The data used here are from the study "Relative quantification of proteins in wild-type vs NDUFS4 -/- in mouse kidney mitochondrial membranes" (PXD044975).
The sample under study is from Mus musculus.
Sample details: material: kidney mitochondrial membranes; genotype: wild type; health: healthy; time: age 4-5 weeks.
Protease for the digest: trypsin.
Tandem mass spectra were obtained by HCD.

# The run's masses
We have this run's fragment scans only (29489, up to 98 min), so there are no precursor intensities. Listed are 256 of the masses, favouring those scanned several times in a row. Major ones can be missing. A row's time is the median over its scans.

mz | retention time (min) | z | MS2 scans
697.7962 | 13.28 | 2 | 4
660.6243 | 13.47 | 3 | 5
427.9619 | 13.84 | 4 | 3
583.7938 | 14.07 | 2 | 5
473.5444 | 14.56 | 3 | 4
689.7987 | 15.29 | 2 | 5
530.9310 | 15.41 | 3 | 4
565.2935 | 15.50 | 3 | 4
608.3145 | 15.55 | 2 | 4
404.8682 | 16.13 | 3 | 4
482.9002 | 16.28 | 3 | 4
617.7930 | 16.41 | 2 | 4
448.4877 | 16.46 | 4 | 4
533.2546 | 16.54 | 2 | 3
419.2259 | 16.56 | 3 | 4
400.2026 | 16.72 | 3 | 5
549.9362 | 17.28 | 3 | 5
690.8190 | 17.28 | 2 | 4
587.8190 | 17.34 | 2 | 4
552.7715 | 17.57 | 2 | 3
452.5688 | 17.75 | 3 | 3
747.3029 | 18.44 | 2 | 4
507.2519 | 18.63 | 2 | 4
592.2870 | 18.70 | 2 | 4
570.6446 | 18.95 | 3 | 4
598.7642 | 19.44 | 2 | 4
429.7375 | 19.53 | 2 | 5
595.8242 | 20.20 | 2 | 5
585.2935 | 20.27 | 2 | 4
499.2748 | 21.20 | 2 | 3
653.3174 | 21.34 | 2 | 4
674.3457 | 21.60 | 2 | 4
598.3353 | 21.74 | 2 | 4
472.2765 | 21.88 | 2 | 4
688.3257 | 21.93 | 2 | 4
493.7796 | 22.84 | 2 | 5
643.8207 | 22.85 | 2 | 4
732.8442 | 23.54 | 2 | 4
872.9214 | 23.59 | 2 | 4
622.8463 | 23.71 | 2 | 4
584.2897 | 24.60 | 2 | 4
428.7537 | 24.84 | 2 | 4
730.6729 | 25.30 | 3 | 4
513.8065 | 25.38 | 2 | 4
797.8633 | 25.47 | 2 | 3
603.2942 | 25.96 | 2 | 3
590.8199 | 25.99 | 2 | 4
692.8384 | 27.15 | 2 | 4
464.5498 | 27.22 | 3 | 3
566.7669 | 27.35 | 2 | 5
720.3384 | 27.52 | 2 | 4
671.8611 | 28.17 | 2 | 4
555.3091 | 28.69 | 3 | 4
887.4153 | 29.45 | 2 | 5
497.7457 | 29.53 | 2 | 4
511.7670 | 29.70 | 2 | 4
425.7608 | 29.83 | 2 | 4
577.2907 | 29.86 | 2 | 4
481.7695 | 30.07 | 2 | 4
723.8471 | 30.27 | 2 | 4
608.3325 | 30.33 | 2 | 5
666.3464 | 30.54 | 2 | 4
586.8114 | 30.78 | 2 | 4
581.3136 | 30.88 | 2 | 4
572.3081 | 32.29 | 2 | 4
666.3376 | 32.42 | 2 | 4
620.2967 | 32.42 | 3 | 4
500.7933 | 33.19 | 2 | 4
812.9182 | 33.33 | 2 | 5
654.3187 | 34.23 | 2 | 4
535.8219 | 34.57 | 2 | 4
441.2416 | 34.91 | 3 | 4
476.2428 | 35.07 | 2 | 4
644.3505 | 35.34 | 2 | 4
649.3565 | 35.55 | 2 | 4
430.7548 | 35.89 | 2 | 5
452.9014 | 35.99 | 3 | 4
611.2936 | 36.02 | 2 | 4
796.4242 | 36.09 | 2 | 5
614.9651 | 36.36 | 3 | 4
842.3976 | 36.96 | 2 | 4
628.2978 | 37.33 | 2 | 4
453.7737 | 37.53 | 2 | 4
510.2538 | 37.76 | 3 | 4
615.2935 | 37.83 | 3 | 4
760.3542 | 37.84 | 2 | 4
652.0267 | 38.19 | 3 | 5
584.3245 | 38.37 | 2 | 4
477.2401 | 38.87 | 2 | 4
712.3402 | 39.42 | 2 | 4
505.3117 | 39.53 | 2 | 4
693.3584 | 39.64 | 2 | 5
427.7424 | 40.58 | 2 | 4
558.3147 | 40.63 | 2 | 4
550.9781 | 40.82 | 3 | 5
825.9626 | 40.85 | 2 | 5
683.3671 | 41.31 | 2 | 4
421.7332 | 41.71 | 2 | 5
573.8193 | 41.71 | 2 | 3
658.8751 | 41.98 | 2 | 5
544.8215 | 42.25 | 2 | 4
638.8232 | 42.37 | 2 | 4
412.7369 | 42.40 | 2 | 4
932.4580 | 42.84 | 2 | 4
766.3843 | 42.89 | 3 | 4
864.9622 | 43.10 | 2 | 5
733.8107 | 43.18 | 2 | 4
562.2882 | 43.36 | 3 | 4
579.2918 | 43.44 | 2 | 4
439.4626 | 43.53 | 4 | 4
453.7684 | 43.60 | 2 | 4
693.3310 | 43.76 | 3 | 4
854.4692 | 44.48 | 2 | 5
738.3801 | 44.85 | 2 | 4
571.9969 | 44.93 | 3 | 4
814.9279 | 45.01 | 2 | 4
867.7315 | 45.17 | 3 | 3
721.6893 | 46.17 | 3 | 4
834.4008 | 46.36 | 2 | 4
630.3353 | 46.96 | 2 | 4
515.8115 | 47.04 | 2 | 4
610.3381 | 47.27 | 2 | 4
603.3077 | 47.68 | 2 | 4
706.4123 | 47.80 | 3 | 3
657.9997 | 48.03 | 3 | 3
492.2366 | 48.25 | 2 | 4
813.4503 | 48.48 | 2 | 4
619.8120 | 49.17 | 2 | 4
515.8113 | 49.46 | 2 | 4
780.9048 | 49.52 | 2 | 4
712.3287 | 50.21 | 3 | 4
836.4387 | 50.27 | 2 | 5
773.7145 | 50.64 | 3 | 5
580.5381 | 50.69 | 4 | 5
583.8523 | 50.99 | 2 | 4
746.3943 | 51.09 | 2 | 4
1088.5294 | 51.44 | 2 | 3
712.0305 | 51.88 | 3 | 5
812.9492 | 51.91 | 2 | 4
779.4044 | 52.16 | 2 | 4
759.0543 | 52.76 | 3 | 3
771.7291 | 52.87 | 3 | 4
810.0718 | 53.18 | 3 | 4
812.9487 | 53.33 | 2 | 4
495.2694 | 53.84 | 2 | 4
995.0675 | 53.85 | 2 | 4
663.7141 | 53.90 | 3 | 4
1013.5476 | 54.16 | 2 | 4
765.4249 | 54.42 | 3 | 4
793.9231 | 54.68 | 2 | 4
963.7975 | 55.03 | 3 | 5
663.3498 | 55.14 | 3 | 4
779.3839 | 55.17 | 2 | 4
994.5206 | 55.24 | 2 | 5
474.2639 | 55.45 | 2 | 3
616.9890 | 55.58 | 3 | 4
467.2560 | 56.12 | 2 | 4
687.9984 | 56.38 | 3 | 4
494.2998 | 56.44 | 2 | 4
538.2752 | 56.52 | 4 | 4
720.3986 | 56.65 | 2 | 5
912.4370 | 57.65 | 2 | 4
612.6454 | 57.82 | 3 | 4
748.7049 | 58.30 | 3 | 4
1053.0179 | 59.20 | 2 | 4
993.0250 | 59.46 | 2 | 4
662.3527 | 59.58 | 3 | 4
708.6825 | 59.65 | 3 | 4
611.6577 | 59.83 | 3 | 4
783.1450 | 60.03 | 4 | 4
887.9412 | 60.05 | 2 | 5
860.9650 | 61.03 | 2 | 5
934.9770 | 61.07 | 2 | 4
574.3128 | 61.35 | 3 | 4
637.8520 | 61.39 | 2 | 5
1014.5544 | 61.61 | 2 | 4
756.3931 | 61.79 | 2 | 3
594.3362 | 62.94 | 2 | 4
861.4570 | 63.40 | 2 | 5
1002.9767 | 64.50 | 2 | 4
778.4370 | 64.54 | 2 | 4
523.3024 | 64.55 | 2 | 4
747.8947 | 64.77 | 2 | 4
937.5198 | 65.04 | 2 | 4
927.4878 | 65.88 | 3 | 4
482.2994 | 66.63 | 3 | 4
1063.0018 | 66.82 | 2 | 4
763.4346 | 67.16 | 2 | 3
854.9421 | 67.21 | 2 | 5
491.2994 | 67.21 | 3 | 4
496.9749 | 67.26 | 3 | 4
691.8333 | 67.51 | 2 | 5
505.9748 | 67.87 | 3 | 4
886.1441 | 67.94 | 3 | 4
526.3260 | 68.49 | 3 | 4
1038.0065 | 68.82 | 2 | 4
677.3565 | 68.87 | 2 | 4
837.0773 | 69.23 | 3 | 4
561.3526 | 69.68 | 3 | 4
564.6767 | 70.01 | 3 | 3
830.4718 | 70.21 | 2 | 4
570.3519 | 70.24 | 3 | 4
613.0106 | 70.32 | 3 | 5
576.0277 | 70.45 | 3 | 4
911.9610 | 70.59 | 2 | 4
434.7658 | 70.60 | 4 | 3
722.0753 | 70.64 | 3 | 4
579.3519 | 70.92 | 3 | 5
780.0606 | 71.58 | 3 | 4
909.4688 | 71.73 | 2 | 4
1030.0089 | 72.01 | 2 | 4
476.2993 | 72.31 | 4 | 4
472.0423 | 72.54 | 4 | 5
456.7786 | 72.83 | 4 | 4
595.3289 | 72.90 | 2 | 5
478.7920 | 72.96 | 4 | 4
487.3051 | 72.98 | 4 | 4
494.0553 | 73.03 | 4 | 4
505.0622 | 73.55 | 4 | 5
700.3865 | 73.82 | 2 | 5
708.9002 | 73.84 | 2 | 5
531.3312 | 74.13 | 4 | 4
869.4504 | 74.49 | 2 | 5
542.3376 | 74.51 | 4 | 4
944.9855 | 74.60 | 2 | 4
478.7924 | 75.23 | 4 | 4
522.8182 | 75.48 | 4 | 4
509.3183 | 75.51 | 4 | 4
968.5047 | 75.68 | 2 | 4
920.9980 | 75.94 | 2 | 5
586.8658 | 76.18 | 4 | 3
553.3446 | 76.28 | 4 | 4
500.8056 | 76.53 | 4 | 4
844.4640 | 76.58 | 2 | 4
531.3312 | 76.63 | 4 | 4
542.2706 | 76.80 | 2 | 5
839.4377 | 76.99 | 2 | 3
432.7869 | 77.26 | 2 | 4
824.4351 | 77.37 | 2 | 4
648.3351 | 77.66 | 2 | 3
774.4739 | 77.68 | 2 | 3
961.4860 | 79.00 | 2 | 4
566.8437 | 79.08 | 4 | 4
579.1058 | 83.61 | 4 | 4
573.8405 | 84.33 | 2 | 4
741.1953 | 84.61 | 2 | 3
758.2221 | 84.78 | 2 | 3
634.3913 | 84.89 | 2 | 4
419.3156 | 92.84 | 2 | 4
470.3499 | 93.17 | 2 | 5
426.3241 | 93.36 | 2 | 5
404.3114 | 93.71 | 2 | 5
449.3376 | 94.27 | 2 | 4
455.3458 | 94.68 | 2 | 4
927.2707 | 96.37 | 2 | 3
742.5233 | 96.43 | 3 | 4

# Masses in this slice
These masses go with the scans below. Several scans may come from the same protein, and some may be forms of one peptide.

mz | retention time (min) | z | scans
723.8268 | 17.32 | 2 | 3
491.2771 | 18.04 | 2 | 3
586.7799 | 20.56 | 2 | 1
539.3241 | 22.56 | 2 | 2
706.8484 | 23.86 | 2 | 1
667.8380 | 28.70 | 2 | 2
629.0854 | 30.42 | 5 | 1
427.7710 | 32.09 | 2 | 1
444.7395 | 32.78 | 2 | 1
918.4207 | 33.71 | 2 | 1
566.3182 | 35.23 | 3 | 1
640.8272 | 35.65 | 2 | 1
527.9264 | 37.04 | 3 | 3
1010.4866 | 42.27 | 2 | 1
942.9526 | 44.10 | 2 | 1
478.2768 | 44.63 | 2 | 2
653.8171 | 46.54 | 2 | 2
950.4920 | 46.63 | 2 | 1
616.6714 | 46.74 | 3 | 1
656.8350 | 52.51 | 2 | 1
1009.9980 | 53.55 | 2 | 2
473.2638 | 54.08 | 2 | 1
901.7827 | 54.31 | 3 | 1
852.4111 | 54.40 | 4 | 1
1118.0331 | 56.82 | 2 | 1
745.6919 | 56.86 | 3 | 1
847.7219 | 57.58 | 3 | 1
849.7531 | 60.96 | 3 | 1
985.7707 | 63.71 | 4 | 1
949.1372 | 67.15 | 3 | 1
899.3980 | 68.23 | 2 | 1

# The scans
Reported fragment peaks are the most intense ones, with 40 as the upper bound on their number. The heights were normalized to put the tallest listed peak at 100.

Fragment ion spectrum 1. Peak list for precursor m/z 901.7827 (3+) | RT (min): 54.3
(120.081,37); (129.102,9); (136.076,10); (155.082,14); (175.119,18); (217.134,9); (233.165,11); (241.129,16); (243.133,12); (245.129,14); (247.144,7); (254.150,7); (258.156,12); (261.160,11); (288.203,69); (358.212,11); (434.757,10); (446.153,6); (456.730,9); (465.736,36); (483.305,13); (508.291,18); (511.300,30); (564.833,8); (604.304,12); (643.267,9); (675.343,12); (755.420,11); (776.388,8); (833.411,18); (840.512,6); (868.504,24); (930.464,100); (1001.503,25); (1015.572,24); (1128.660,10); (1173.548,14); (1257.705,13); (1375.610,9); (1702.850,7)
Interpreted peaks: 930.46 (y_9); 288.20 (y_2); 120.08 (F immonium); 465.74 (y_9 2+); 511.30 (b_5); 1001.50 (y_10); 1015.57 (b_9); 868.50 (b_8); 508.29 (b_9 2+); 833.41 (y_8); 175.12 (y_1); 241.13 (b_2-NH3); 245.13 (int. PF); 1173.55 (y_12); 155.08 (int. PG); 483.31 (a_5); 1257.71 (b_11); 258.16 (b_2); 243.13 (int. LE); 604.30 (y_5); 675.34 (y_6); 233.17 (int. FL-CO); 755.42 (b_7); 358.21 (int. PFL); 261.16 (int. FL); 1128.66 (b_10); 434.76 (b_8 2+); 456.73 (y_9-H2O 2+); 217.13 (int. PF-CO); 1375.61 (y_14); 776.39 (y_7); 564.83 (b_10 2+); 1702.85 (b_16); 254.15 (int. PGV); 840.51 (a_8)
Plausible peptides: {"TRPGVPFLFLEASDGDAPGTANSDLR": 0.99}

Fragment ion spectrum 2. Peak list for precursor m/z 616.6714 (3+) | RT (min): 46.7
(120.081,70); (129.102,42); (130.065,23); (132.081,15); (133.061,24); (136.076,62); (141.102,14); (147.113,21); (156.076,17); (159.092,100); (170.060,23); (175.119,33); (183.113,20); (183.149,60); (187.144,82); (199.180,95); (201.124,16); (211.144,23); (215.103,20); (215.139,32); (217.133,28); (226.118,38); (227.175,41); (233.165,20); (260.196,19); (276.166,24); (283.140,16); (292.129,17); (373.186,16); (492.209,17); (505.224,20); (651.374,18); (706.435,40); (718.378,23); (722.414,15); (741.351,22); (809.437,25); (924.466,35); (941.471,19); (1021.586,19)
Interpreted peaks: 159.09 (W immonium); 199.18 (a_2); 227.18 (b_2); 133.06 (y_1); 718.38 (y_13 2+); 741.35 (y_6); 505.22 (y_4); 941.47 (y_8); 283.14 (int. GPQ)
Plausible peptides: {"ILWGPQLVTVHVKDEN": 0.85}

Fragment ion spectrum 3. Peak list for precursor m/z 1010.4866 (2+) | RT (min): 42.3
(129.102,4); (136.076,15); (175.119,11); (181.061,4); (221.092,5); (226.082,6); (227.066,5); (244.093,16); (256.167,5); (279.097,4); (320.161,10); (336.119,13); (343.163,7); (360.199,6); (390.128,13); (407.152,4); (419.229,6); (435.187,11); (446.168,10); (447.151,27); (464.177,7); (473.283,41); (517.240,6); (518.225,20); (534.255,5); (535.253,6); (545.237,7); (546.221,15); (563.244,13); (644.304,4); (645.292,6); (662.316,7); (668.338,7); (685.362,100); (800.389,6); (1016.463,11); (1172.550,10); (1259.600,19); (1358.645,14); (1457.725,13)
Interpreted peaks: 685.36 (y_6); 473.28 (y_4); 447.15 (b_4-NH3); 244.09 (b_2); 546.22 (b_5-NH3); 136.08 (Y immonium); 1358.65 (y_13); 563.24 (b_5); 1457.73 (y_14); 390.13 (b_3-NH3); 336.12 (int. DYG); 435.19 (int. DYGV); 1016.46 (y_9); 175.12 (y_1); 1172.55 (y_11); 320.16 (int. YGV); 446.17 (b_4-H2O); 464.18 (b_4); 662.32 (b_6); 545.24 (b_5-H2O); 668.34 (y_6-NH3); 645.29 (b_6-NH3); 800.39 (y_7); 419.23 (int. YGVV); 535.25 (a_5); 226.08 (b_2-H2O); 360.20 (y_3); 256.17 (int. GVV); 221.09 (int. YG); 227.07 (b_2-NH3); 407.15 (b_3); 644.30 (b_6-H2O); 279.10 (int. DY)
Plausible peptides: {"QDYGVVVSGVSEDPDLANR": 0.99}

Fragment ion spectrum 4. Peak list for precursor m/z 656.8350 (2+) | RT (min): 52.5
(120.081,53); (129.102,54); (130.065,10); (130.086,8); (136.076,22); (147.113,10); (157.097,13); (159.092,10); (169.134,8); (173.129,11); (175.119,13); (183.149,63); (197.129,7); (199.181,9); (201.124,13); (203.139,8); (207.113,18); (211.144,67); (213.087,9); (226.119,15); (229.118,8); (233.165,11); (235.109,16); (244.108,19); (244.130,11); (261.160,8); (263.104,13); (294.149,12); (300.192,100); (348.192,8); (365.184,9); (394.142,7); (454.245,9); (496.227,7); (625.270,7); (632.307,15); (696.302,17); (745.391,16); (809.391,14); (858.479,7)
Interpreted peaks: 129.10 (a_2); 120.08 (F immonium); 696.30 (y_6); 745.39 (y_7-CH4SO); 632.31 (y_6-CH4SO); 226.12 (b_3-H2O); 809.39 (y_7); 157.10 (b_2); 294.15 (y_2); 244.13 (b_3); 147.11 (y_1); 365.18 (y_3); 348.19 (int. SFL); 130.09 (y_1-NH3); 858.48 (y_8-CH4SO); 625.27 (y_5); 496.23 (y_4)
Plausible peptides: {"GVSFLLAEMAM[Oxidation]K": 0.98}

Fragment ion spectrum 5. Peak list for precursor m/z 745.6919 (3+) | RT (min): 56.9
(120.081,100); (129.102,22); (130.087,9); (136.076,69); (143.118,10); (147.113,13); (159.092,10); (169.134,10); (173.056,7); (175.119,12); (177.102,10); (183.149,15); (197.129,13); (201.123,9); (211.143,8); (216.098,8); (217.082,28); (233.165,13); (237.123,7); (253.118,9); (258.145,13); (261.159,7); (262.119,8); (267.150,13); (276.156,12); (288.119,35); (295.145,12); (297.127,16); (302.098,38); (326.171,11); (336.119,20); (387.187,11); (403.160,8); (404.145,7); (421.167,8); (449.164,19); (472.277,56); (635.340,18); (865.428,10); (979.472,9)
Interpreted peaks: 120.08 (F immonium); 136.08 (Y immonium); 472.28 (y_4); 288.12 (b_3); 217.08 (b_2); 129.10 (y_1-H2O); 635.34 (y_5); 197.13 (int. PV); 233.17 (int. IF-CO); 258.15 (y_2-H2O); 147.11 (y_1); 276.16 (y_2); 387.19 (b_4); 326.17 (int. PVE); 169.13 (int. PV-CO); 865.43 (y_7); 979.47 (y_8); 130.09 (y_1-NH3); 262.12 (int. FN); 216.10 (int. NT); 261.16 (int. IF)
Plausible peptides: {"TDAVQIFGGYGFNTEYPVEK": 0.90}

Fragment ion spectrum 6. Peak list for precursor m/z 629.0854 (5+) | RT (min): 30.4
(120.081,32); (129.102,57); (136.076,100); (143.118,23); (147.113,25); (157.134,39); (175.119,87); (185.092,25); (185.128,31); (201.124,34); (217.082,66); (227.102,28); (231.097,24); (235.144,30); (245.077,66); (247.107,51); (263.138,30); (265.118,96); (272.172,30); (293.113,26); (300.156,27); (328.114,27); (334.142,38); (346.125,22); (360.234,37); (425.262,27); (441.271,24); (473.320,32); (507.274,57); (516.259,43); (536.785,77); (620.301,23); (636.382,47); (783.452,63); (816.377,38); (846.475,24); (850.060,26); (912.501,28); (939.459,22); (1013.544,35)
Interpreted peaks: nothing assigned
Plausible peptides: no confident match

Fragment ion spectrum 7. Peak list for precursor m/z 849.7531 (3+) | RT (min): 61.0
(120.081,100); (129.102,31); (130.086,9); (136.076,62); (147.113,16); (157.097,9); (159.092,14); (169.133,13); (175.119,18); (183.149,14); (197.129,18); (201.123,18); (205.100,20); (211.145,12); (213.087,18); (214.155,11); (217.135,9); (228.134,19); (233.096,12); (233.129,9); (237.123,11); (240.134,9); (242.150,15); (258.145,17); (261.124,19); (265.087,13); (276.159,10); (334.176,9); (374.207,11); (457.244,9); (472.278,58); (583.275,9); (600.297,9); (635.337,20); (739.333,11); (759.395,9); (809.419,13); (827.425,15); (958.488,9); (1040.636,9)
Relative to scan 5, the neutral mass is about 312.18 Da heavier. The peaks in common include that scan's y_1, y_2, y_4 and y_5. Shifted by that mass: scan 5's b_3 to 600.30 (b_6 here).
Interpreted peaks: 120.08 (F immonium); 136.08 (Y immonium); 472.28 (y_4); 129.10 (y_1-H2O); 635.34 (y_5); 261.12 (int. YP); 228.13 (int. VQ); 197.13 (int. PV); 258.15 (y_2-H2O); 147.11 (y_1); 242.15 (b_2); 827.43 (b_8); 169.13 (int. PV-CO); 809.42 (b_8-H2O); 214.16 (a_2); 276.16 (y_2); 233.13 (int. YP-CO); 583.28 (b_6-NH3); 600.30 (b_6); 130.09 (y_1-NH3)
Plausible peptides: {"QLATDAVQIFGGYGFNTEYPVEK": 0.90}

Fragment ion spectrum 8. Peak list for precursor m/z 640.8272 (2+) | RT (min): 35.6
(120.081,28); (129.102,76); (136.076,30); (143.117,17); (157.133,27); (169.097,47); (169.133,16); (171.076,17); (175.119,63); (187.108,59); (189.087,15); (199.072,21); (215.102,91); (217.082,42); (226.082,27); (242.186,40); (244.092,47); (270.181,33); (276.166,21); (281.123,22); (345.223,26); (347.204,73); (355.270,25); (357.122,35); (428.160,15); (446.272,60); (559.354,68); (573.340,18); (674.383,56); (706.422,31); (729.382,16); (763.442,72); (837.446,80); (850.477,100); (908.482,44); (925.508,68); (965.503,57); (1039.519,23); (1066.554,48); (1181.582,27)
Interpreted peaks: 850.48 (y_8); 215.10 (b_2); 347.20 (y_3); 763.44 (y_7); 559.35 (y_5); 175.12 (y_1); 446.27 (y_4); 187.11 (a_2); 965.50 (y_9); 1066.55 (y_10); 217.08 (int. DT); 706.42 (y_6); 120.08 (F immonium); 1181.58 (y_11); 199.07 (int. DT-H2O); 276.17 (y_2); 189.09 (int. DT-CO)
Plausible peptides: {"VDTDSGFLVATR": 0.99}

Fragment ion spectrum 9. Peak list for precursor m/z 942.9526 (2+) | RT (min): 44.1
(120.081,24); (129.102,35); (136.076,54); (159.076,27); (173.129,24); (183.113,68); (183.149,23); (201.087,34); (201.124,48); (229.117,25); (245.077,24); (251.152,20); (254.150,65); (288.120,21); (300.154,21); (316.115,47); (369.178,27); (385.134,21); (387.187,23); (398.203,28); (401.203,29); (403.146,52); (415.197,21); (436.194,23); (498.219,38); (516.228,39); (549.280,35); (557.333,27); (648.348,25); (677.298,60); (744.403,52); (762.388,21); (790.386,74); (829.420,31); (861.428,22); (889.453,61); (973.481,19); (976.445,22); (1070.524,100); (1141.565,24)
Interpreted peaks: 1070.52 (y_10); 183.11 (b_2-H2O); 254.15 (b_3-H2O); 136.08 (Y immonium); 403.15 (int. SAED); 201.12 (b_2); 316.12 (int. AED); 516.23 (b_5); 498.22 (b_5-H2O); 549.28 (int. PNSHI); 829.42 (y_7); 401.20 (b_4); 648.35 (int. PNSHIV); 1141.57 (y_11); 173.13 (a_2); 436.19 (int. PNSH); 288.12 (int. SAE); 300.15 (int. LDA); 973.48 (y_9)
Plausible peptides: {"LSAEDLDAPGSPNSHIVY": 0.90}

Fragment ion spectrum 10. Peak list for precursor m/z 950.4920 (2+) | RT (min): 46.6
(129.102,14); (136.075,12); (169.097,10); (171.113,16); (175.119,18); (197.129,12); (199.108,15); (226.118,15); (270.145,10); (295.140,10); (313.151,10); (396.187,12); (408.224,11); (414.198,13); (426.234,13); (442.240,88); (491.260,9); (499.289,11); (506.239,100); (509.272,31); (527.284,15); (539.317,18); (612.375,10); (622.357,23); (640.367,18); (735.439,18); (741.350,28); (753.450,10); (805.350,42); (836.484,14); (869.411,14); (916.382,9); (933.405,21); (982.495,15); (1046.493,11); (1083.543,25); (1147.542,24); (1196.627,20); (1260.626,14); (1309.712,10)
Interpreted peaks: 506.24 (y_4); 442.24 (y_4-CH4SO); 805.35 (y_7); 509.27 (b_6-H2O); 741.35 (y_7-CH4SO); 1083.54 (y_10-CH4SO); 1147.54 (y_10); 622.36 (b_7-H2O); 933.41 (y_8); 1196.63 (y_11-CH4SO); 539.32 (int. PAGSLL); 640.37 (b_7); 735.44 (b_8-H2O); 175.12 (y_1); 171.11 (a_2); 226.12 (int. QP); 982.50 (y_9-CH4SO); 527.28 (b_6); 199.11 (b_2); 1260.63 (y_11); 869.41 (y_8-CH4SO); 836.48 (b_9-H2O); 414.20 (b_5); 426.23 (int. IQPS); 396.19 (b_5-H2O); 499.29 (a_6); 1046.49 (y_9); 295.14 (int. QPS-H2O); 1309.71 (y_12-CH4SO); 270.15 (b_3); 753.45 (b_8); 169.10 (int. PA); 612.38 (a_7); 313.15 (int. QPS); 916.38 (y_8-NH3)
Plausible peptides: {"TPAGSLLLTIQPSDPM[Oxidation]SR": 0.99}

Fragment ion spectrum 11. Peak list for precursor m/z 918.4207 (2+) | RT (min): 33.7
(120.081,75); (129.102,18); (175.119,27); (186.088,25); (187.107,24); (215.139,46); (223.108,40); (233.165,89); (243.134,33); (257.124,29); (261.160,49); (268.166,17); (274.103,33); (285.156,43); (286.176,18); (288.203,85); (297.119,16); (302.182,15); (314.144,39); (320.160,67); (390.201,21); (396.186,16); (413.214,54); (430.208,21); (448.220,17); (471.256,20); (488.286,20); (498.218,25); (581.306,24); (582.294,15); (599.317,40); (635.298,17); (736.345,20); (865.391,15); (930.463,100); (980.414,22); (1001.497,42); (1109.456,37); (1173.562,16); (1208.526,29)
Against scan 1, the neutral mass is about 867.50 Da lighter. Shared peaks include that scan's y_1, y_2, y_9 and y_10. Shifted by that mass: that scan's b_10 to 261.16 (b_2 here), b_11 to 390.20 (b_3 here).
Interpreted peaks: 930.46 (y_9); 233.17 (a_2); 288.20 (y_2); 120.08 (F immonium); 261.16 (b_2); 1001.50 (y_10); 274.10 (int. ASD); 175.12 (y_1); 390.20 (b_3)
Plausible peptides: {"FLEASDGDAPGTANSDLR": 0.90}

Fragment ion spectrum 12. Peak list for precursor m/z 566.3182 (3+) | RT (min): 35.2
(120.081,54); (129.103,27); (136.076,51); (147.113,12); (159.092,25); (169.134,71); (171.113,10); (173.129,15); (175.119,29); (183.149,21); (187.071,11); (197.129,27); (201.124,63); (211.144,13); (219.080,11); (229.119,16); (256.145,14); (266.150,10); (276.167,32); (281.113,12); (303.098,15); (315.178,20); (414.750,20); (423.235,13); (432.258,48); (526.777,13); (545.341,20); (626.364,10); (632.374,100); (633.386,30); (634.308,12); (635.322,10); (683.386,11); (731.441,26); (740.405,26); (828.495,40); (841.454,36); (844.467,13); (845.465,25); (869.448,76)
Interpreted peaks: 632.37 (y_6); 869.45 (b_9); 432.26 (y_4); 828.50 (y_8); 841.45 (a_9); 175.12 (y_1); 731.44 (y_7); 740.41 (b_8); 315.18 (b_3); 545.34 (y_5); 414.75 (y_8 2+); 683.39 (b_7); 626.36 (b_6)
Plausible peptides: {"SARPLTGGEPVSLGSLR": 0.99}

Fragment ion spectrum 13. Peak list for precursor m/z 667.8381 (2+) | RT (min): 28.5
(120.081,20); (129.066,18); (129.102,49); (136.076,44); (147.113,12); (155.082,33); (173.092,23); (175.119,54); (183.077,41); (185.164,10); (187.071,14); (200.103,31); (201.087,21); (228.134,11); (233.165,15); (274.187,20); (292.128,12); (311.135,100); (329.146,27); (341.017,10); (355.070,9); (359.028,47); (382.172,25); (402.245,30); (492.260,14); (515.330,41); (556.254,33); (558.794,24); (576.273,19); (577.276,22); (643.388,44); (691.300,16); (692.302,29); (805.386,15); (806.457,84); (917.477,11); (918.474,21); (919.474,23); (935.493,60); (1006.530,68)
Interpreted peaks: 311.14 (b_3-H2O); 806.46 (y_6); 1006.53 (y_8); 935.49 (y_7); 175.12 (y_1); 136.08 (Y immonium); 643.39 (y_5); 183.08 (b_2-H2O); 515.33 (y_4); 200.10 (int. AQ); 402.25 (y_3); 329.15 (b_3); 382.17 (b_4-H2O); 558.79 (y_9-H2O 2+); 919.47 (y_7-NH3 iso1); 173.09 (a_2); 918.47 (y_7-NH3); 201.09 (b_2); 274.19 (y_2); 292.13 (int. YQ); 228.13 (int. QV); 917.48 (y_7-H2O)
Plausible peptides: {"EAQAEYQLQVR": 0.99}

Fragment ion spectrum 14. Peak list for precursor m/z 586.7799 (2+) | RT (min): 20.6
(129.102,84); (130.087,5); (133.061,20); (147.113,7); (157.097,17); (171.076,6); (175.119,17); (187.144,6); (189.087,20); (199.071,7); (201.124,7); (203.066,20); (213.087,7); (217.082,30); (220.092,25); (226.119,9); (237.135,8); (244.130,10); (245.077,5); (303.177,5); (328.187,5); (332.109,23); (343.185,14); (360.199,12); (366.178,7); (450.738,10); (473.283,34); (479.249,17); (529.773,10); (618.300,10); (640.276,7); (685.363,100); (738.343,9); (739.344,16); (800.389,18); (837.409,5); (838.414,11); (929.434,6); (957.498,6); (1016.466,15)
Against scan 3, this peptide measures about 847.41 Da lighter. Shared peaks include that scan's y_1, y_3, y_4, y_6, y_7 and y_9.
Interpreted peaks: 685.36 (y_6); 129.10 (a_2); 473.28 (y_4); 217.08 (int. SE); 332.11 (int. SED); 189.09 (int. SE-CO); 800.39 (y_7); 175.12 (y_1); 157.10 (b_2); 1016.47 (y_9); 343.19 (y_6 2+); 360.20 (y_3); 244.13 (b_3); 226.12 (b_3-H2O); 213.09 (int. DP); 199.07 (int. SE-H2O); 929.43 (y_8); 245.08 (int. ED)
Plausible peptides: {"GVSEDPDLANR": 0.99}

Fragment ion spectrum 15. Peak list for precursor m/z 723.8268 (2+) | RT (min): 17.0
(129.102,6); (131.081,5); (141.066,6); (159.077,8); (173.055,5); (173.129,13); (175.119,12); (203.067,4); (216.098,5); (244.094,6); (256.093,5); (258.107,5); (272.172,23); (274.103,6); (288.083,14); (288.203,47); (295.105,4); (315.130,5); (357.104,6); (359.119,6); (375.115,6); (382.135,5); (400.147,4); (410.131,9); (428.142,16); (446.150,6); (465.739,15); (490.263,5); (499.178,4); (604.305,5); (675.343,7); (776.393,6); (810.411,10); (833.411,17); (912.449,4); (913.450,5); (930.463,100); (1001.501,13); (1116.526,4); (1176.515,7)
Against scan 11, the neutral mass is about 389.19 Da lighter. Shared peaks include scan 11's y_1, y_2, y_9 and y_10.
Interpreted peaks: 930.46 (y_9); 288.20 (y_2); 833.41 (y_8); 428.14 (b_5-H2O); 465.74 (y_9 2+); 288.08 (int. DGD); 1001.50 (y_10); 175.12 (y_1); 159.08 (b_2); 675.34 (y_6); 375.12 (int. SDGD); 446.15 (b_5); 776.39 (y_7); 274.10 (b_3); 244.09 (int. GDA); 359.12 (int. DGDA); 141.07 (b_2-H2O); 256.09 (b_3-H2O); 913.45 (y_9-H2O iso1); 131.08 (a_2); 604.31 (y_5); 490.26 (y_4); 173.06 (int. DG); 499.18 (b_6-H2O); 912.45 (y_9-H2O); 203.07 (int. SD); 1116.53 (y_11)
Plausible peptides: {"ASDGDAPGTANSDLR": 0.99}

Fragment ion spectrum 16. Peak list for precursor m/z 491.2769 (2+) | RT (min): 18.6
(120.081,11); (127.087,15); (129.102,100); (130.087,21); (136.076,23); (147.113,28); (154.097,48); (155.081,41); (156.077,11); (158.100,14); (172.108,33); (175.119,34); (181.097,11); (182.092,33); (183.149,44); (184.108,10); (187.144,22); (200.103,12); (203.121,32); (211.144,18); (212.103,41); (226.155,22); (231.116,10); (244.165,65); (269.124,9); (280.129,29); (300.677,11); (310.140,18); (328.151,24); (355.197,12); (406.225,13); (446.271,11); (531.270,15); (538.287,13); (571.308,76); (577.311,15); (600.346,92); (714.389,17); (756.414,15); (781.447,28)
Interpreted peaks: 600.35 (y_5); 175.12 (y_1); 714.39 (y_6); 406.23 (y_7 2+); 300.68 (y_5 2+)
Plausible peptides: {"LGPNPTVQR": 0.90, "QAPLPTEPK at M+1": 0.05}
Different peptides fit this precursor.

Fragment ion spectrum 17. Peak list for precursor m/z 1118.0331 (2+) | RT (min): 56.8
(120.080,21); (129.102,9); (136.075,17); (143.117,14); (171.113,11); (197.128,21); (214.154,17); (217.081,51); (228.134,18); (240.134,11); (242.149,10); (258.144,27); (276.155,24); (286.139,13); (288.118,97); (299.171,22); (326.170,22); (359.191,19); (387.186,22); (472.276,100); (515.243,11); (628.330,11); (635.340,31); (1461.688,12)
The same neutral mass as scan 5, at another charge and at about the same time. Shared peaks include scan 5's b_2, b_3, b_4, y_2, y_4 and y_5.
Interpreted peaks: 472.28 (y_4); 288.12 (b_3); 217.08 (b_2); 635.34 (y_5); 258.14 (y_2-H2O); 276.16 (y_2); 326.17 (int. PVE); 387.19 (b_4); 299.17 (int. AVQ); 120.08 (F immonium); 197.13 (int. PV); 359.19 (a_4); 228.13 (int. VQ); 136.08 (Y immonium); 214.15 (int. QI-CO); 143.12 (int. AV-CO); 286.14 (int. DAV); 628.33 (b_6); 515.24 (b_5); 171.11 (int. AV); 242.15 (int. QI); 129.10 (y_1-H2O)
Plausible peptides: {"TDAVQIFGGYGFNTEYPVEK": 0.90}

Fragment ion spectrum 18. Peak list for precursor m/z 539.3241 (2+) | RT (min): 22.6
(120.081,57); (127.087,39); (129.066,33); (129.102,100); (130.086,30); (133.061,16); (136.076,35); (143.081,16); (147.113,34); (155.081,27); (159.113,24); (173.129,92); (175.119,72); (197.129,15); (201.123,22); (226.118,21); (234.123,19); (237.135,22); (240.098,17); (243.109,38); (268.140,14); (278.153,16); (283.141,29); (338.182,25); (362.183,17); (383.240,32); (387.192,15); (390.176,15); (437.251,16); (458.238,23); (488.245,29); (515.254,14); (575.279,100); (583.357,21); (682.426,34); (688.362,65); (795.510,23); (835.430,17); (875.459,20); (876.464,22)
Interpreted peaks: 129.10 (y_1-H2O); 127.09 (a_2); 147.11 (y_1); 682.43 (y_6); 383.24 (y_3); 130.09 (y_1-NH3); 283.14 (b_3); 155.08 (b_2); 338.18 (int. TVH); 795.51 (y_7); 583.36 (y_5); 437.25 (int. VTVH)
Plausible peptides: {"GPQLVTVHVK": 0.99}

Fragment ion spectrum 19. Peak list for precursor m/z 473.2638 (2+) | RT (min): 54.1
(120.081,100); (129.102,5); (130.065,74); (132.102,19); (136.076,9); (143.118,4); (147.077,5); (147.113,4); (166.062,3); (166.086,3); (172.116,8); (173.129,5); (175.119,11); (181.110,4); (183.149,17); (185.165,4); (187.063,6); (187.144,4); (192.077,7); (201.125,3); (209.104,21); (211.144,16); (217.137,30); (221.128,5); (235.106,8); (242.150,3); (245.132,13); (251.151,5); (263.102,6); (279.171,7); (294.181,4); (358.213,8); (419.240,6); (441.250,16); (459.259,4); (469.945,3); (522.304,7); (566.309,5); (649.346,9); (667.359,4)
Interpreted peaks: 120.08 (F immonium); 209.10 (b_2); 132.10 (y_1); 649.35 (b_6-H2O); 358.21 (int. PLF); 279.17 (y_2); 419.24 (b_4); 566.31 (b_5); 667.36 (b_6); 459.26 (int. PLFT); 181.11 (a_2)
Plausible peptides: {"AHPLFTFL": 0.99}

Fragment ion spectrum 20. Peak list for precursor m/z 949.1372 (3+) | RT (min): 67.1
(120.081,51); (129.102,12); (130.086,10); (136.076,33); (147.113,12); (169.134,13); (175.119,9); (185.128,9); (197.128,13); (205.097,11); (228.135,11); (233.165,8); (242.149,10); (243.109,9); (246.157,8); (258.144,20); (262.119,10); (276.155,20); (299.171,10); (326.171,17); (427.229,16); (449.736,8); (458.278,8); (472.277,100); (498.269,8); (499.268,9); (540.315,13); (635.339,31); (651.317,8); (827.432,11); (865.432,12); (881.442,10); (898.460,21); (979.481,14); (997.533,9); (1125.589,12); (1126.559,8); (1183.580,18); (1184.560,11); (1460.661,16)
Relative to scan 7, this peptide measures about 298.15 Da heavier. The peaks in common include that scan's y_1, y_2, y_4 and y_5. Shifted by that mass: that scan's b_2 to 540.32 (b_5 here), b_6 to 898.46 (b_9 here), b_8 to 1125.59 (b_11 here).
Interpreted peaks: 472.28 (y_4); 120.08 (F immonium); 136.08 (Y immonium); 635.34 (y_5); 898.46 (b_9); 276.16 (y_2); 258.14 (y_2-H2O); 326.17 (int. PVE); 427.23 (b_4); 1460.66 (y_13); 979.48 (y_8); 197.13 (int. PV); 169.13 (int. PV-CO); 540.32 (b_5); 129.10 (y_1-H2O); 1125.59 (b_11); 865.43 (y_7); 147.11 (y_1); 228.14 (int. VQ); 827.43 (b_8); 205.10 (int. FG); 242.15 (int. QL); 262.12 (int. FN); 130.09 (y_1-NH3); 881.44 (b_9-NH3); 299.17 (b_3); 997.53 (b_10); 185.13 (b_2); 243.11 (int. NQ)
Plausible peptides: {"IANQLATDAVQIFGGYGFNTEYPVEK": 0.99}

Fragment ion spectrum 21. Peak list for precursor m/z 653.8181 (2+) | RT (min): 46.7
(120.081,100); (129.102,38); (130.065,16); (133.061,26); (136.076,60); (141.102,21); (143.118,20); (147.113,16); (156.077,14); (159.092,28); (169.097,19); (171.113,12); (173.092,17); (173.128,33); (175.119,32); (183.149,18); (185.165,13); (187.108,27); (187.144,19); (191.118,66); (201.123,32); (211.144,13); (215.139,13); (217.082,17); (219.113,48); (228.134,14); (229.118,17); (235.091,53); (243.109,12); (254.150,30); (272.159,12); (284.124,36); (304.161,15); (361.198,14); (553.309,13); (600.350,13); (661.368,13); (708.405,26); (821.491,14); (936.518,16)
Interpreted peaks: 120.08 (F immonium); 191.12 (a_2); 235.09 (y_2); 219.11 (b_2); 217.08 (y_2-H2O)
Plausible peptides: {"AFAGDIANQLATD": 0.25}

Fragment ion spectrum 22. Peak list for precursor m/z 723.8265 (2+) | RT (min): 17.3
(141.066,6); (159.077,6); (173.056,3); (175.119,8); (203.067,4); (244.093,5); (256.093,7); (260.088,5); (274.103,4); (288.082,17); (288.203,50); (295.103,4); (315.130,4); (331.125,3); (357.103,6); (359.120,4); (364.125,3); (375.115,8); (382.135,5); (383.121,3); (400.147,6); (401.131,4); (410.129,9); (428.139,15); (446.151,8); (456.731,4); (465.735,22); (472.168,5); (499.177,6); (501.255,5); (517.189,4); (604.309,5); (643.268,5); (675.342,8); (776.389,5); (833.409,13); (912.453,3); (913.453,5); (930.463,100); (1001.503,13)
Same precursor as scan 15 and at about the same time. Recurring here: that scan's y_2, y_5, y_6, y_7, y_8, y_9, y_9 2+ and y_10.
Interpreted peaks: 930.46 (y_9); 288.20 (y_2); 465.74 (y_9 2+); 288.08 (int. DGD); 428.14 (b_5-H2O); 833.41 (y_8); 1001.50 (y_10); 375.12 (int. SDGD); 675.34 (y_6); 446.15 (b_5); 175.12 (y_1); 256.09 (b_3-H2O); 159.08 (b_2); 141.07 (b_2-H2O); 499.18 (b_6-H2O); 501.26 (y_10 2+); 776.39 (y_7); 604.31 (y_5); 260.09 (int. SDG); 244.09 (int. GDA); 517.19 (b_6); 359.12 (int. DGDA); 456.73 (y_9-H2O 2+); 274.10 (b_3); 203.07 (int. SD); 331.13 (b_4); 912.45 (y_9-H2O); 173.06 (int. DG)
Plausible peptides: {"ASDGDAPGTANSDLR": 0.99}

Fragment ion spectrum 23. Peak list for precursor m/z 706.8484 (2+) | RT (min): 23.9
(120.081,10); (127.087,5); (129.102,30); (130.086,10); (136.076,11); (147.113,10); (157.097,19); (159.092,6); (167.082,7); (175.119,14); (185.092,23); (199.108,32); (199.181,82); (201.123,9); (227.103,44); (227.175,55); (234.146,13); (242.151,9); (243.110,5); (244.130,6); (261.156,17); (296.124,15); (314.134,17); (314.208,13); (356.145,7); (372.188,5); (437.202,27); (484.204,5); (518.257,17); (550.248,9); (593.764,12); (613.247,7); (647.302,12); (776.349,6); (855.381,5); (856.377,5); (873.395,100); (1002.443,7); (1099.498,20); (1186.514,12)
Interpreted peaks: 873.40 (y_8); 199.18 (a_2); 227.18 (b_2); 227.10 (int. PE); 199.11 (int. PE-CO); 129.10 (y_1-H2O); 437.20 (y_8 2+); 185.09 (int. SP); 1099.50 (y_10); 157.10 (int. SP-CO); 518.26 (y_5); 314.13 (int. SPE); 261.16 (y_2); 296.12 (int. SPE-H2O); 314.21 (b_3); 1186.51 (y_11); 647.30 (y_6); 593.76 (y_11 2+); 147.11 (y_1); 130.09 (y_1-NH3); 550.25 (y_10 2+); 201.12 (int. LS); 1002.44 (y_9); 613.25 (int. PEEGAE); 167.08 (int. SP-H2O); 356.15 (int. EPE); 776.35 (y_7); 244.13 (y_2-NH3); 856.38 (y_8-NH3); 855.38 (y_8-H2O); 484.20 (int. PEEGA); 372.19 (y_3-H2O)
Plausible peptides: {"LLSPEPEEGAENK": 0.99}

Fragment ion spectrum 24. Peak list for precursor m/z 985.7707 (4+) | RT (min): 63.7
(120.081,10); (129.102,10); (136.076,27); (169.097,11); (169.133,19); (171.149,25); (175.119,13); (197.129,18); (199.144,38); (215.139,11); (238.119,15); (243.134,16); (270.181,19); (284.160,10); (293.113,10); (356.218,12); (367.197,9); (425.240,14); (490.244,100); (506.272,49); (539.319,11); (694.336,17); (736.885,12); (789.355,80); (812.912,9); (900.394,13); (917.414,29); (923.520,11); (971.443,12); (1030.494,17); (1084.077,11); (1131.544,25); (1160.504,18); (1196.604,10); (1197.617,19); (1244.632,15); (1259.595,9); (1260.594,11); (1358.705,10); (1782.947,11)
Interpreted peaks: 490.24 (y_4); 789.36 (y_7); 199.14 (b_2); 917.41 (y_8); 136.08 (Y immonium); 171.15 (a_2); 1131.54 (y_10); 270.18 (b_3); 169.13 (int. PV-CO); 197.13 (int. PV); 1030.49 (y_9); 1244.63 (y_11); 900.39 (y_8-NH3); 175.12 (y_1); 736.89 (b_13 2+); 1782.95 (y_17); 215.14 (int. LT); 1084.08 (y_21 2+); 169.10 (int. AP); 539.32 (int. PAGSLL); 293.11 (int. YE); 284.16 (int. PVS)
Plausible peptides: {"VVAPLKLDQESYETSIPVSTPAGSLLLTIQPSDPMSR": 0.90}

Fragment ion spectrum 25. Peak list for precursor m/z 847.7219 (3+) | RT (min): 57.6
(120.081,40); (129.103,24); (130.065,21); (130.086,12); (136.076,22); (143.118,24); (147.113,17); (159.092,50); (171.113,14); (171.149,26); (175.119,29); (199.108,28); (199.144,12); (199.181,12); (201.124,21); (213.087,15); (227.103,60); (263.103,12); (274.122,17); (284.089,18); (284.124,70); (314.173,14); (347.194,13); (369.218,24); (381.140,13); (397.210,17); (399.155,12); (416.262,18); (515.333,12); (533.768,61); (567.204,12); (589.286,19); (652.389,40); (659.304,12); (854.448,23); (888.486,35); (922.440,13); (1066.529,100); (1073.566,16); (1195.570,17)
Interpreted peaks: 1066.53 (y_9); 284.12 (int. PEG); 533.77 (y_9 2+); 227.10 (int. PE); 159.09 (W immonium); 652.39 (y_5); 120.08 (F immonium); 175.12 (y_1); 199.11 (int. PE-CO); 143.12 (int. GI-CO); 854.45 (y_7); 201.12 (int. LS); 589.29 (y_10-H2O 2+); 416.26 (y_3); 284.09 (b_3-H2O); 1195.57 (y_10); 397.21 (int. PEGI); 213.09 (int. DP); 171.11 (int. GI); 381.14 (b_4-H2O); 922.44 (y_15 2+); 399.16 (b_4); 263.10 (int. FD); 659.30 (int. PEGIFD); 567.20 (b_6-H2O); 515.33 (y_4)
Plausible peptides: {"EGDPEGIFDLSWEPDSDHVQLR": 0.90}

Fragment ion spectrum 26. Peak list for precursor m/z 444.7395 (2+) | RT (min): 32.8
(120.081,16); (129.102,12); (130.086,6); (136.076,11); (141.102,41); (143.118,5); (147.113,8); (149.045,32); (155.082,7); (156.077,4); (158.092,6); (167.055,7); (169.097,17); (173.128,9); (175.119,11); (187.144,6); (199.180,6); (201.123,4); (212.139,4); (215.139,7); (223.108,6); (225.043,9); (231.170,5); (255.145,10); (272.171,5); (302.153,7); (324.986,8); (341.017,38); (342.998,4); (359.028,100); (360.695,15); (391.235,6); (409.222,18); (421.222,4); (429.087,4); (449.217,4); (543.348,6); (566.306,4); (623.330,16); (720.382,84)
Interpreted peaks: 720.38 (y_6); 141.10 (a_2); 409.22 (y_7 2+); 169.10 (b_2); 623.33 (y_5); 120.08 (F immonium); 360.70 (y_6 2+); 175.12 (y_1); 255.15 (y_2-NH3); 155.08 (int. PG); 158.09 (y_1-NH3); 272.17 (y_2); 566.31 (y_4); 449.22 (int. PGFF)
Plausible peptides: {"APPGFFPR": 0.99}

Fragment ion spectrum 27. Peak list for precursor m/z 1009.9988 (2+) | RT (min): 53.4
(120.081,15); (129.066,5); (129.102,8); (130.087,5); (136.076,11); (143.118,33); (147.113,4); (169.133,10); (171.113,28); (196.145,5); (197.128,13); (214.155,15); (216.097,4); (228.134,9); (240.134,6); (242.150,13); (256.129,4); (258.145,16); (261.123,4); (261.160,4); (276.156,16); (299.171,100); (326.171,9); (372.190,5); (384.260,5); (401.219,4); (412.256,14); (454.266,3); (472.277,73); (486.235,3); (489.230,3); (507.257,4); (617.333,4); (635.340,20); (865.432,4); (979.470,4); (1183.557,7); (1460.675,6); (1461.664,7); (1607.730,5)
Relative to scan 17, the neutral mass is about 216.07 Da lighter. Shared peaks include that scan's y_2, y_4 and y_5. Moved by the same mass: that scan's b_4 to 171.11 (b_2 here), b_5 to 299.17 (b_3 here), b_6 to 412.26 (b_4 here).
Interpreted peaks: 299.17 (b_3); 472.28 (y_4); 143.12 (a_2); 171.11 (b_2); 635.34 (y_5); 276.16 (y_2); 258.15 (y_2-H2O); 214.16 (int. QI-CO); 120.08 (F immonium); 412.26 (b_4); 197.13 (int. PV); 242.15 (int. QI); 136.08 (Y immonium); 169.13 (int. PV-CO); 326.17 (int. PVE); 228.13 (int. VQ); 129.10 (y_1-H2O); 1183.56 (y_10); 1460.68 (y_13); 384.26 (a_4); 1607.73 (y_14); 130.09 (y_1-NH3); 147.11 (y_1); 865.43 (y_7); 979.47 (y_8); 216.10 (int. NT); 261.12 (int. YP); 617.33 (y_5-H2O); 261.16 (int. IF); 454.27 (y_4-H2O); 489.23 (int. EYPV)
Plausible peptides: {"AVQIFGGYGFNTEYPVEK": 0.99}

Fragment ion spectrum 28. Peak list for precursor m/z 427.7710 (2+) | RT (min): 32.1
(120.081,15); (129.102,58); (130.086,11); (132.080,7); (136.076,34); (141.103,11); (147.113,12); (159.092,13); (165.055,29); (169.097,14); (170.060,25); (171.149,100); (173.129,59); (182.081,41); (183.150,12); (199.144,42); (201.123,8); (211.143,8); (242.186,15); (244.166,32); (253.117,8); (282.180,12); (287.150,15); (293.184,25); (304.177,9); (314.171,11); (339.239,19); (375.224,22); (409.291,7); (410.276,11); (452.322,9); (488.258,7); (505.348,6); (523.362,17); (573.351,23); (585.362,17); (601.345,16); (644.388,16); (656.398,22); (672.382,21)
Interpreted peaks: 171.15 (a_2); 199.14 (b_2); 293.18 (y_5 2+); 656.40 (y_6); 375.22 (y_3); 339.24 (int. PLK); 585.36 (y_5); 242.19 (a_3); 282.18 (int. APL); 410.28 (int. APLK); 452.32 (int. PLKL)
Plausible peptides: {"VVAPLKLD": 0.30}

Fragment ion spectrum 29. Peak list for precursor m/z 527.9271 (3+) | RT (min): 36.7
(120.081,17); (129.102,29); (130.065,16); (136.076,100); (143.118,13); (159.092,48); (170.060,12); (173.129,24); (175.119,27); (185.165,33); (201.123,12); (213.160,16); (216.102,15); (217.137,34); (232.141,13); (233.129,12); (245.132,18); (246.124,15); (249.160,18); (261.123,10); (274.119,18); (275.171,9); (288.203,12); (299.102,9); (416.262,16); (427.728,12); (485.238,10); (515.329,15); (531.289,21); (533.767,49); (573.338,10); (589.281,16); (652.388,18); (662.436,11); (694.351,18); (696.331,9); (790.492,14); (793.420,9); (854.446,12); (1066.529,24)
Relative to scan 25, the neutral mass is about 959.38 Da lighter. The peaks in common include scan 25's y_1, y_3, y_4, y_5, y_7, y_9 and y_9 2+.
Interpreted peaks: 533.77 (y_9 2+); 159.09 (W immonium); 175.12 (y_1); 1066.53 (y_9); 173.13 (a_2); 652.39 (y_5); 416.26 (y_3); 589.28 (y_10-H2O 2+); 515.33 (y_4); 427.73 (y_7 2+); 854.45 (y_7); 288.20 (y_2); 201.12 (b_2); 485.24 (y_8 2+)
Plausible peptides: {"LSWEPDSDHVQLR": 0.99}

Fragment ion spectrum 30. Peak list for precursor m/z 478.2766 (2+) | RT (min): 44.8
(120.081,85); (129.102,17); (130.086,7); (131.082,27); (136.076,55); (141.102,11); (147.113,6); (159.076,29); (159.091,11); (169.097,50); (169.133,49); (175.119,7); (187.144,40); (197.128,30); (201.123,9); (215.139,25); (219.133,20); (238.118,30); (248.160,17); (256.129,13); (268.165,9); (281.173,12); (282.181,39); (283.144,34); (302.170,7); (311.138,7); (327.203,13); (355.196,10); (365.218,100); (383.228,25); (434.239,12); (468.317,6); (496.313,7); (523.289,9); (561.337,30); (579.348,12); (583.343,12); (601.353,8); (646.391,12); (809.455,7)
Interpreted peaks: 365.22 (int. PVPA); 282.18 (int. PAL); 238.12 (b_3-H2O); 159.08 (b_2); 131.08 (a_2); 383.23 (int. PALT); 219.13 (y_2); 256.13 (b_3); 327.20 (a_4); 579.35 (int. PVPALT); 583.34 (y_6-H2O); 434.24 (b_5-H2O); 355.20 (b_4); 268.17 (int. VPA); 523.29 (b_6); 201.12 (y_2-H2O); 601.35 (y_6); 496.31 (int. PALTL); 302.17 (y_3-H2O)
Plausible peptides: {"ASPVPALTLS": 0.99}

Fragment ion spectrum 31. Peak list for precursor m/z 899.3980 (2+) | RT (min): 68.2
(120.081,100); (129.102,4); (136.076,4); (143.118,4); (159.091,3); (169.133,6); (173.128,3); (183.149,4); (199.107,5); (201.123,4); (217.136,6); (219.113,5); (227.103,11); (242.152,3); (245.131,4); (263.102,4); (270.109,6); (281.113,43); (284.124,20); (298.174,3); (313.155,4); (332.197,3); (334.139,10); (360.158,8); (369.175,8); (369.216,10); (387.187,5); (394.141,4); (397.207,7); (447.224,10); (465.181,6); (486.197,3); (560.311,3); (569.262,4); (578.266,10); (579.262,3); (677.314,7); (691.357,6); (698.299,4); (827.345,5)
Interpreted peaks: 120.08 (F immonium); 281.11 (y_2); 284.12 (int. PEG); 227.10 (int. PE); 334.14 (int. DFA); 447.22 (int. DFAI); 578.27 (b_5); 360.16 (b_3); 397.21 (int. PEGI); 677.31 (y_6); 270.11 (int. GDP); 217.14 (a_2); 691.36 (b_6); 465.18 (int. MDFA); 199.11 (int. PE-CO); 219.11 (int. FA); 263.10 (y_2-H2O); 394.14 (int. MDF); 245.13 (b_2); 332.20 (int. FAI)
Plausible peptides: {"LMDFAIEEGDPEGIFD": 0.80}

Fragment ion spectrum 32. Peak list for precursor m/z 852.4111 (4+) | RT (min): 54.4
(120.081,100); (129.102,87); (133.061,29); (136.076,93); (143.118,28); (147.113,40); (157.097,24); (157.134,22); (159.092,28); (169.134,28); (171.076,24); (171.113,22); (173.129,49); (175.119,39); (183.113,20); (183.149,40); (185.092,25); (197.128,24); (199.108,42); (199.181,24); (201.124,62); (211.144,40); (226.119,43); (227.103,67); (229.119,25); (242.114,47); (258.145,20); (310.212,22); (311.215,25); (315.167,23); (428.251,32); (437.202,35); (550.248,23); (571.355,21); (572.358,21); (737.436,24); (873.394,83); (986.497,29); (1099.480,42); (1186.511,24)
Compared with scan 23, this peptide measures about 1993.93 Da heavier. The peaks in common include that scan's y_1, y_8, y_8 2+, y_10, y_10 2+ and y_11.
Interpreted peaks: 136.08 (Y immonium); 129.10 (y_1-H2O); 873.39 (y_8); 201.12 (b_2); 173.13 (a_2); 242.11 (int. PGS); 226.12 (int. APG); 1099.48 (y_10); 147.11 (y_1); 437.20 (y_8 2+); 1186.51 (y_11); 550.25 (y_10 2+); 183.11 (b_2-H2O)
Plausible peptides: {"LSAEDLDAPGSPNSHIVYQLLSPEPEEGAENK": 0.60}

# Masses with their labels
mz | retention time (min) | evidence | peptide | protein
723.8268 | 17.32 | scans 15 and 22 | ASDGDAPGTANSDLR | Cdh16
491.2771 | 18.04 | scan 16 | LGPNPTVQR | Cdh16
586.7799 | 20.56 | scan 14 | GVSEDPDLANR | Cdh16
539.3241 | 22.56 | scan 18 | GPQLVTVHVK | Cdh16
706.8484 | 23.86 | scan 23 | LLSPEPEEGAENK | Cdh16
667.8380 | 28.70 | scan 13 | EAQAEYQLQVR | Cdh16
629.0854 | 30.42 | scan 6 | unassigned | -
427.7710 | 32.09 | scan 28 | VVAPLKLD (only a guess) | Cdh16, if the peptide is right
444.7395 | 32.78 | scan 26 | APPGFFPR | Apoo
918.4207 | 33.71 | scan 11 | FLEASDGDAPGTANSDLR | Cdh16
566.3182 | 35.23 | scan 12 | SARPLTGGEPVSLGSLR | Gpx1
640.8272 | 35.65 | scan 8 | VDTDSGFLVATR | Cdh16
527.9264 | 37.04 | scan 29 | LSWEPDSDHVQLR | Cdh16
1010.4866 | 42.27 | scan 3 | QDYGVVVSGVSEDPDLANR | Cdh16
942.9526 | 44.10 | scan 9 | LSAEDLDAPGSPNSHIVY | Cdh16
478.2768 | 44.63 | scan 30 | ASPVPALTLS | Cdh16
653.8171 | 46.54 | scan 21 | AFAGDIANQLATD (only a guess) | Acadm, if the peptide is right
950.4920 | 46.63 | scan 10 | TPAGSLLLTIQPSDPM[Oxidation]SR | Cdh16
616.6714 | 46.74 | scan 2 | ILWGPQLVTVHVKDEN | Cdh16
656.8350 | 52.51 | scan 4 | GVSFLLAEMAM[Oxidation]K | Acadm
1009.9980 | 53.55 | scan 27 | AVQIFGGYGFNTEYPVEK | Acadm
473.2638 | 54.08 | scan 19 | AHPLFTFL | Gpx1
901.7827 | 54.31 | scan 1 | TRPGVPFLFLEASDGDAPGTANSDLR | Cdh16
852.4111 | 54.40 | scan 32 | LSAEDLDAPGSPNSHIVYQLLSPEPEEGAENK (uncertain) | Cdh16, if the peptide is right
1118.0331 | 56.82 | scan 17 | TDAVQIFGGYGFNTEYPVEK | Acadm
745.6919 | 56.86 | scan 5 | TDAVQIFGGYGFNTEYPVEK | Acadm
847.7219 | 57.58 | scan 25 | EGDPEGIFDLSWEPDSDHVQLR | Cdh16
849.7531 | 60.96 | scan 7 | QLATDAVQIFGGYGFNTEYPVEK | Acadm
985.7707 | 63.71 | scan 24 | VVAPLKLDQESYETSIPVSTPAGSLLLTIQPSDPMSR | Cdh16
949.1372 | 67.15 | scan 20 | IANQLATDAVQIFGGYGFNTEYPVEK | Acadm
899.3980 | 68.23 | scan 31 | LMDFAIEEGDPEGIFD (uncertain) | Cdh16, if the peptide is right

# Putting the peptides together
- Scans 1, 2, 3, 8, 9, 10, 11, 13, 14, 15, 16, 18, 22, 23, 24, 25, 29 and 30: 17 peptides of Cadherin-16 (Cdh16, O88338). These scans cover residues 73-84, 107-122, 141-166, 299-309, 360-377, 379-391, 494-515, 560-596, 661-670, 682-700 and 708-716 of its 830 residues. Scans 28, 31 and 32 may belong here too.
- Scans 4, 5, 7, 17, 20 and 27: 5 peptides of Medium-chain specific acyl-CoA dehydrogenase, mitochondrial (Acadm, P45952). These scans cover residues 318-329 and 364-389 of its 421 residues. Scan 21 may belong here too.
- Scans 12 and 19: 2 peptides of Glutathione peroxidase 1 (Gpx1, P11352). These scans cover residues 18-34 and 120-127 of its 201 residues.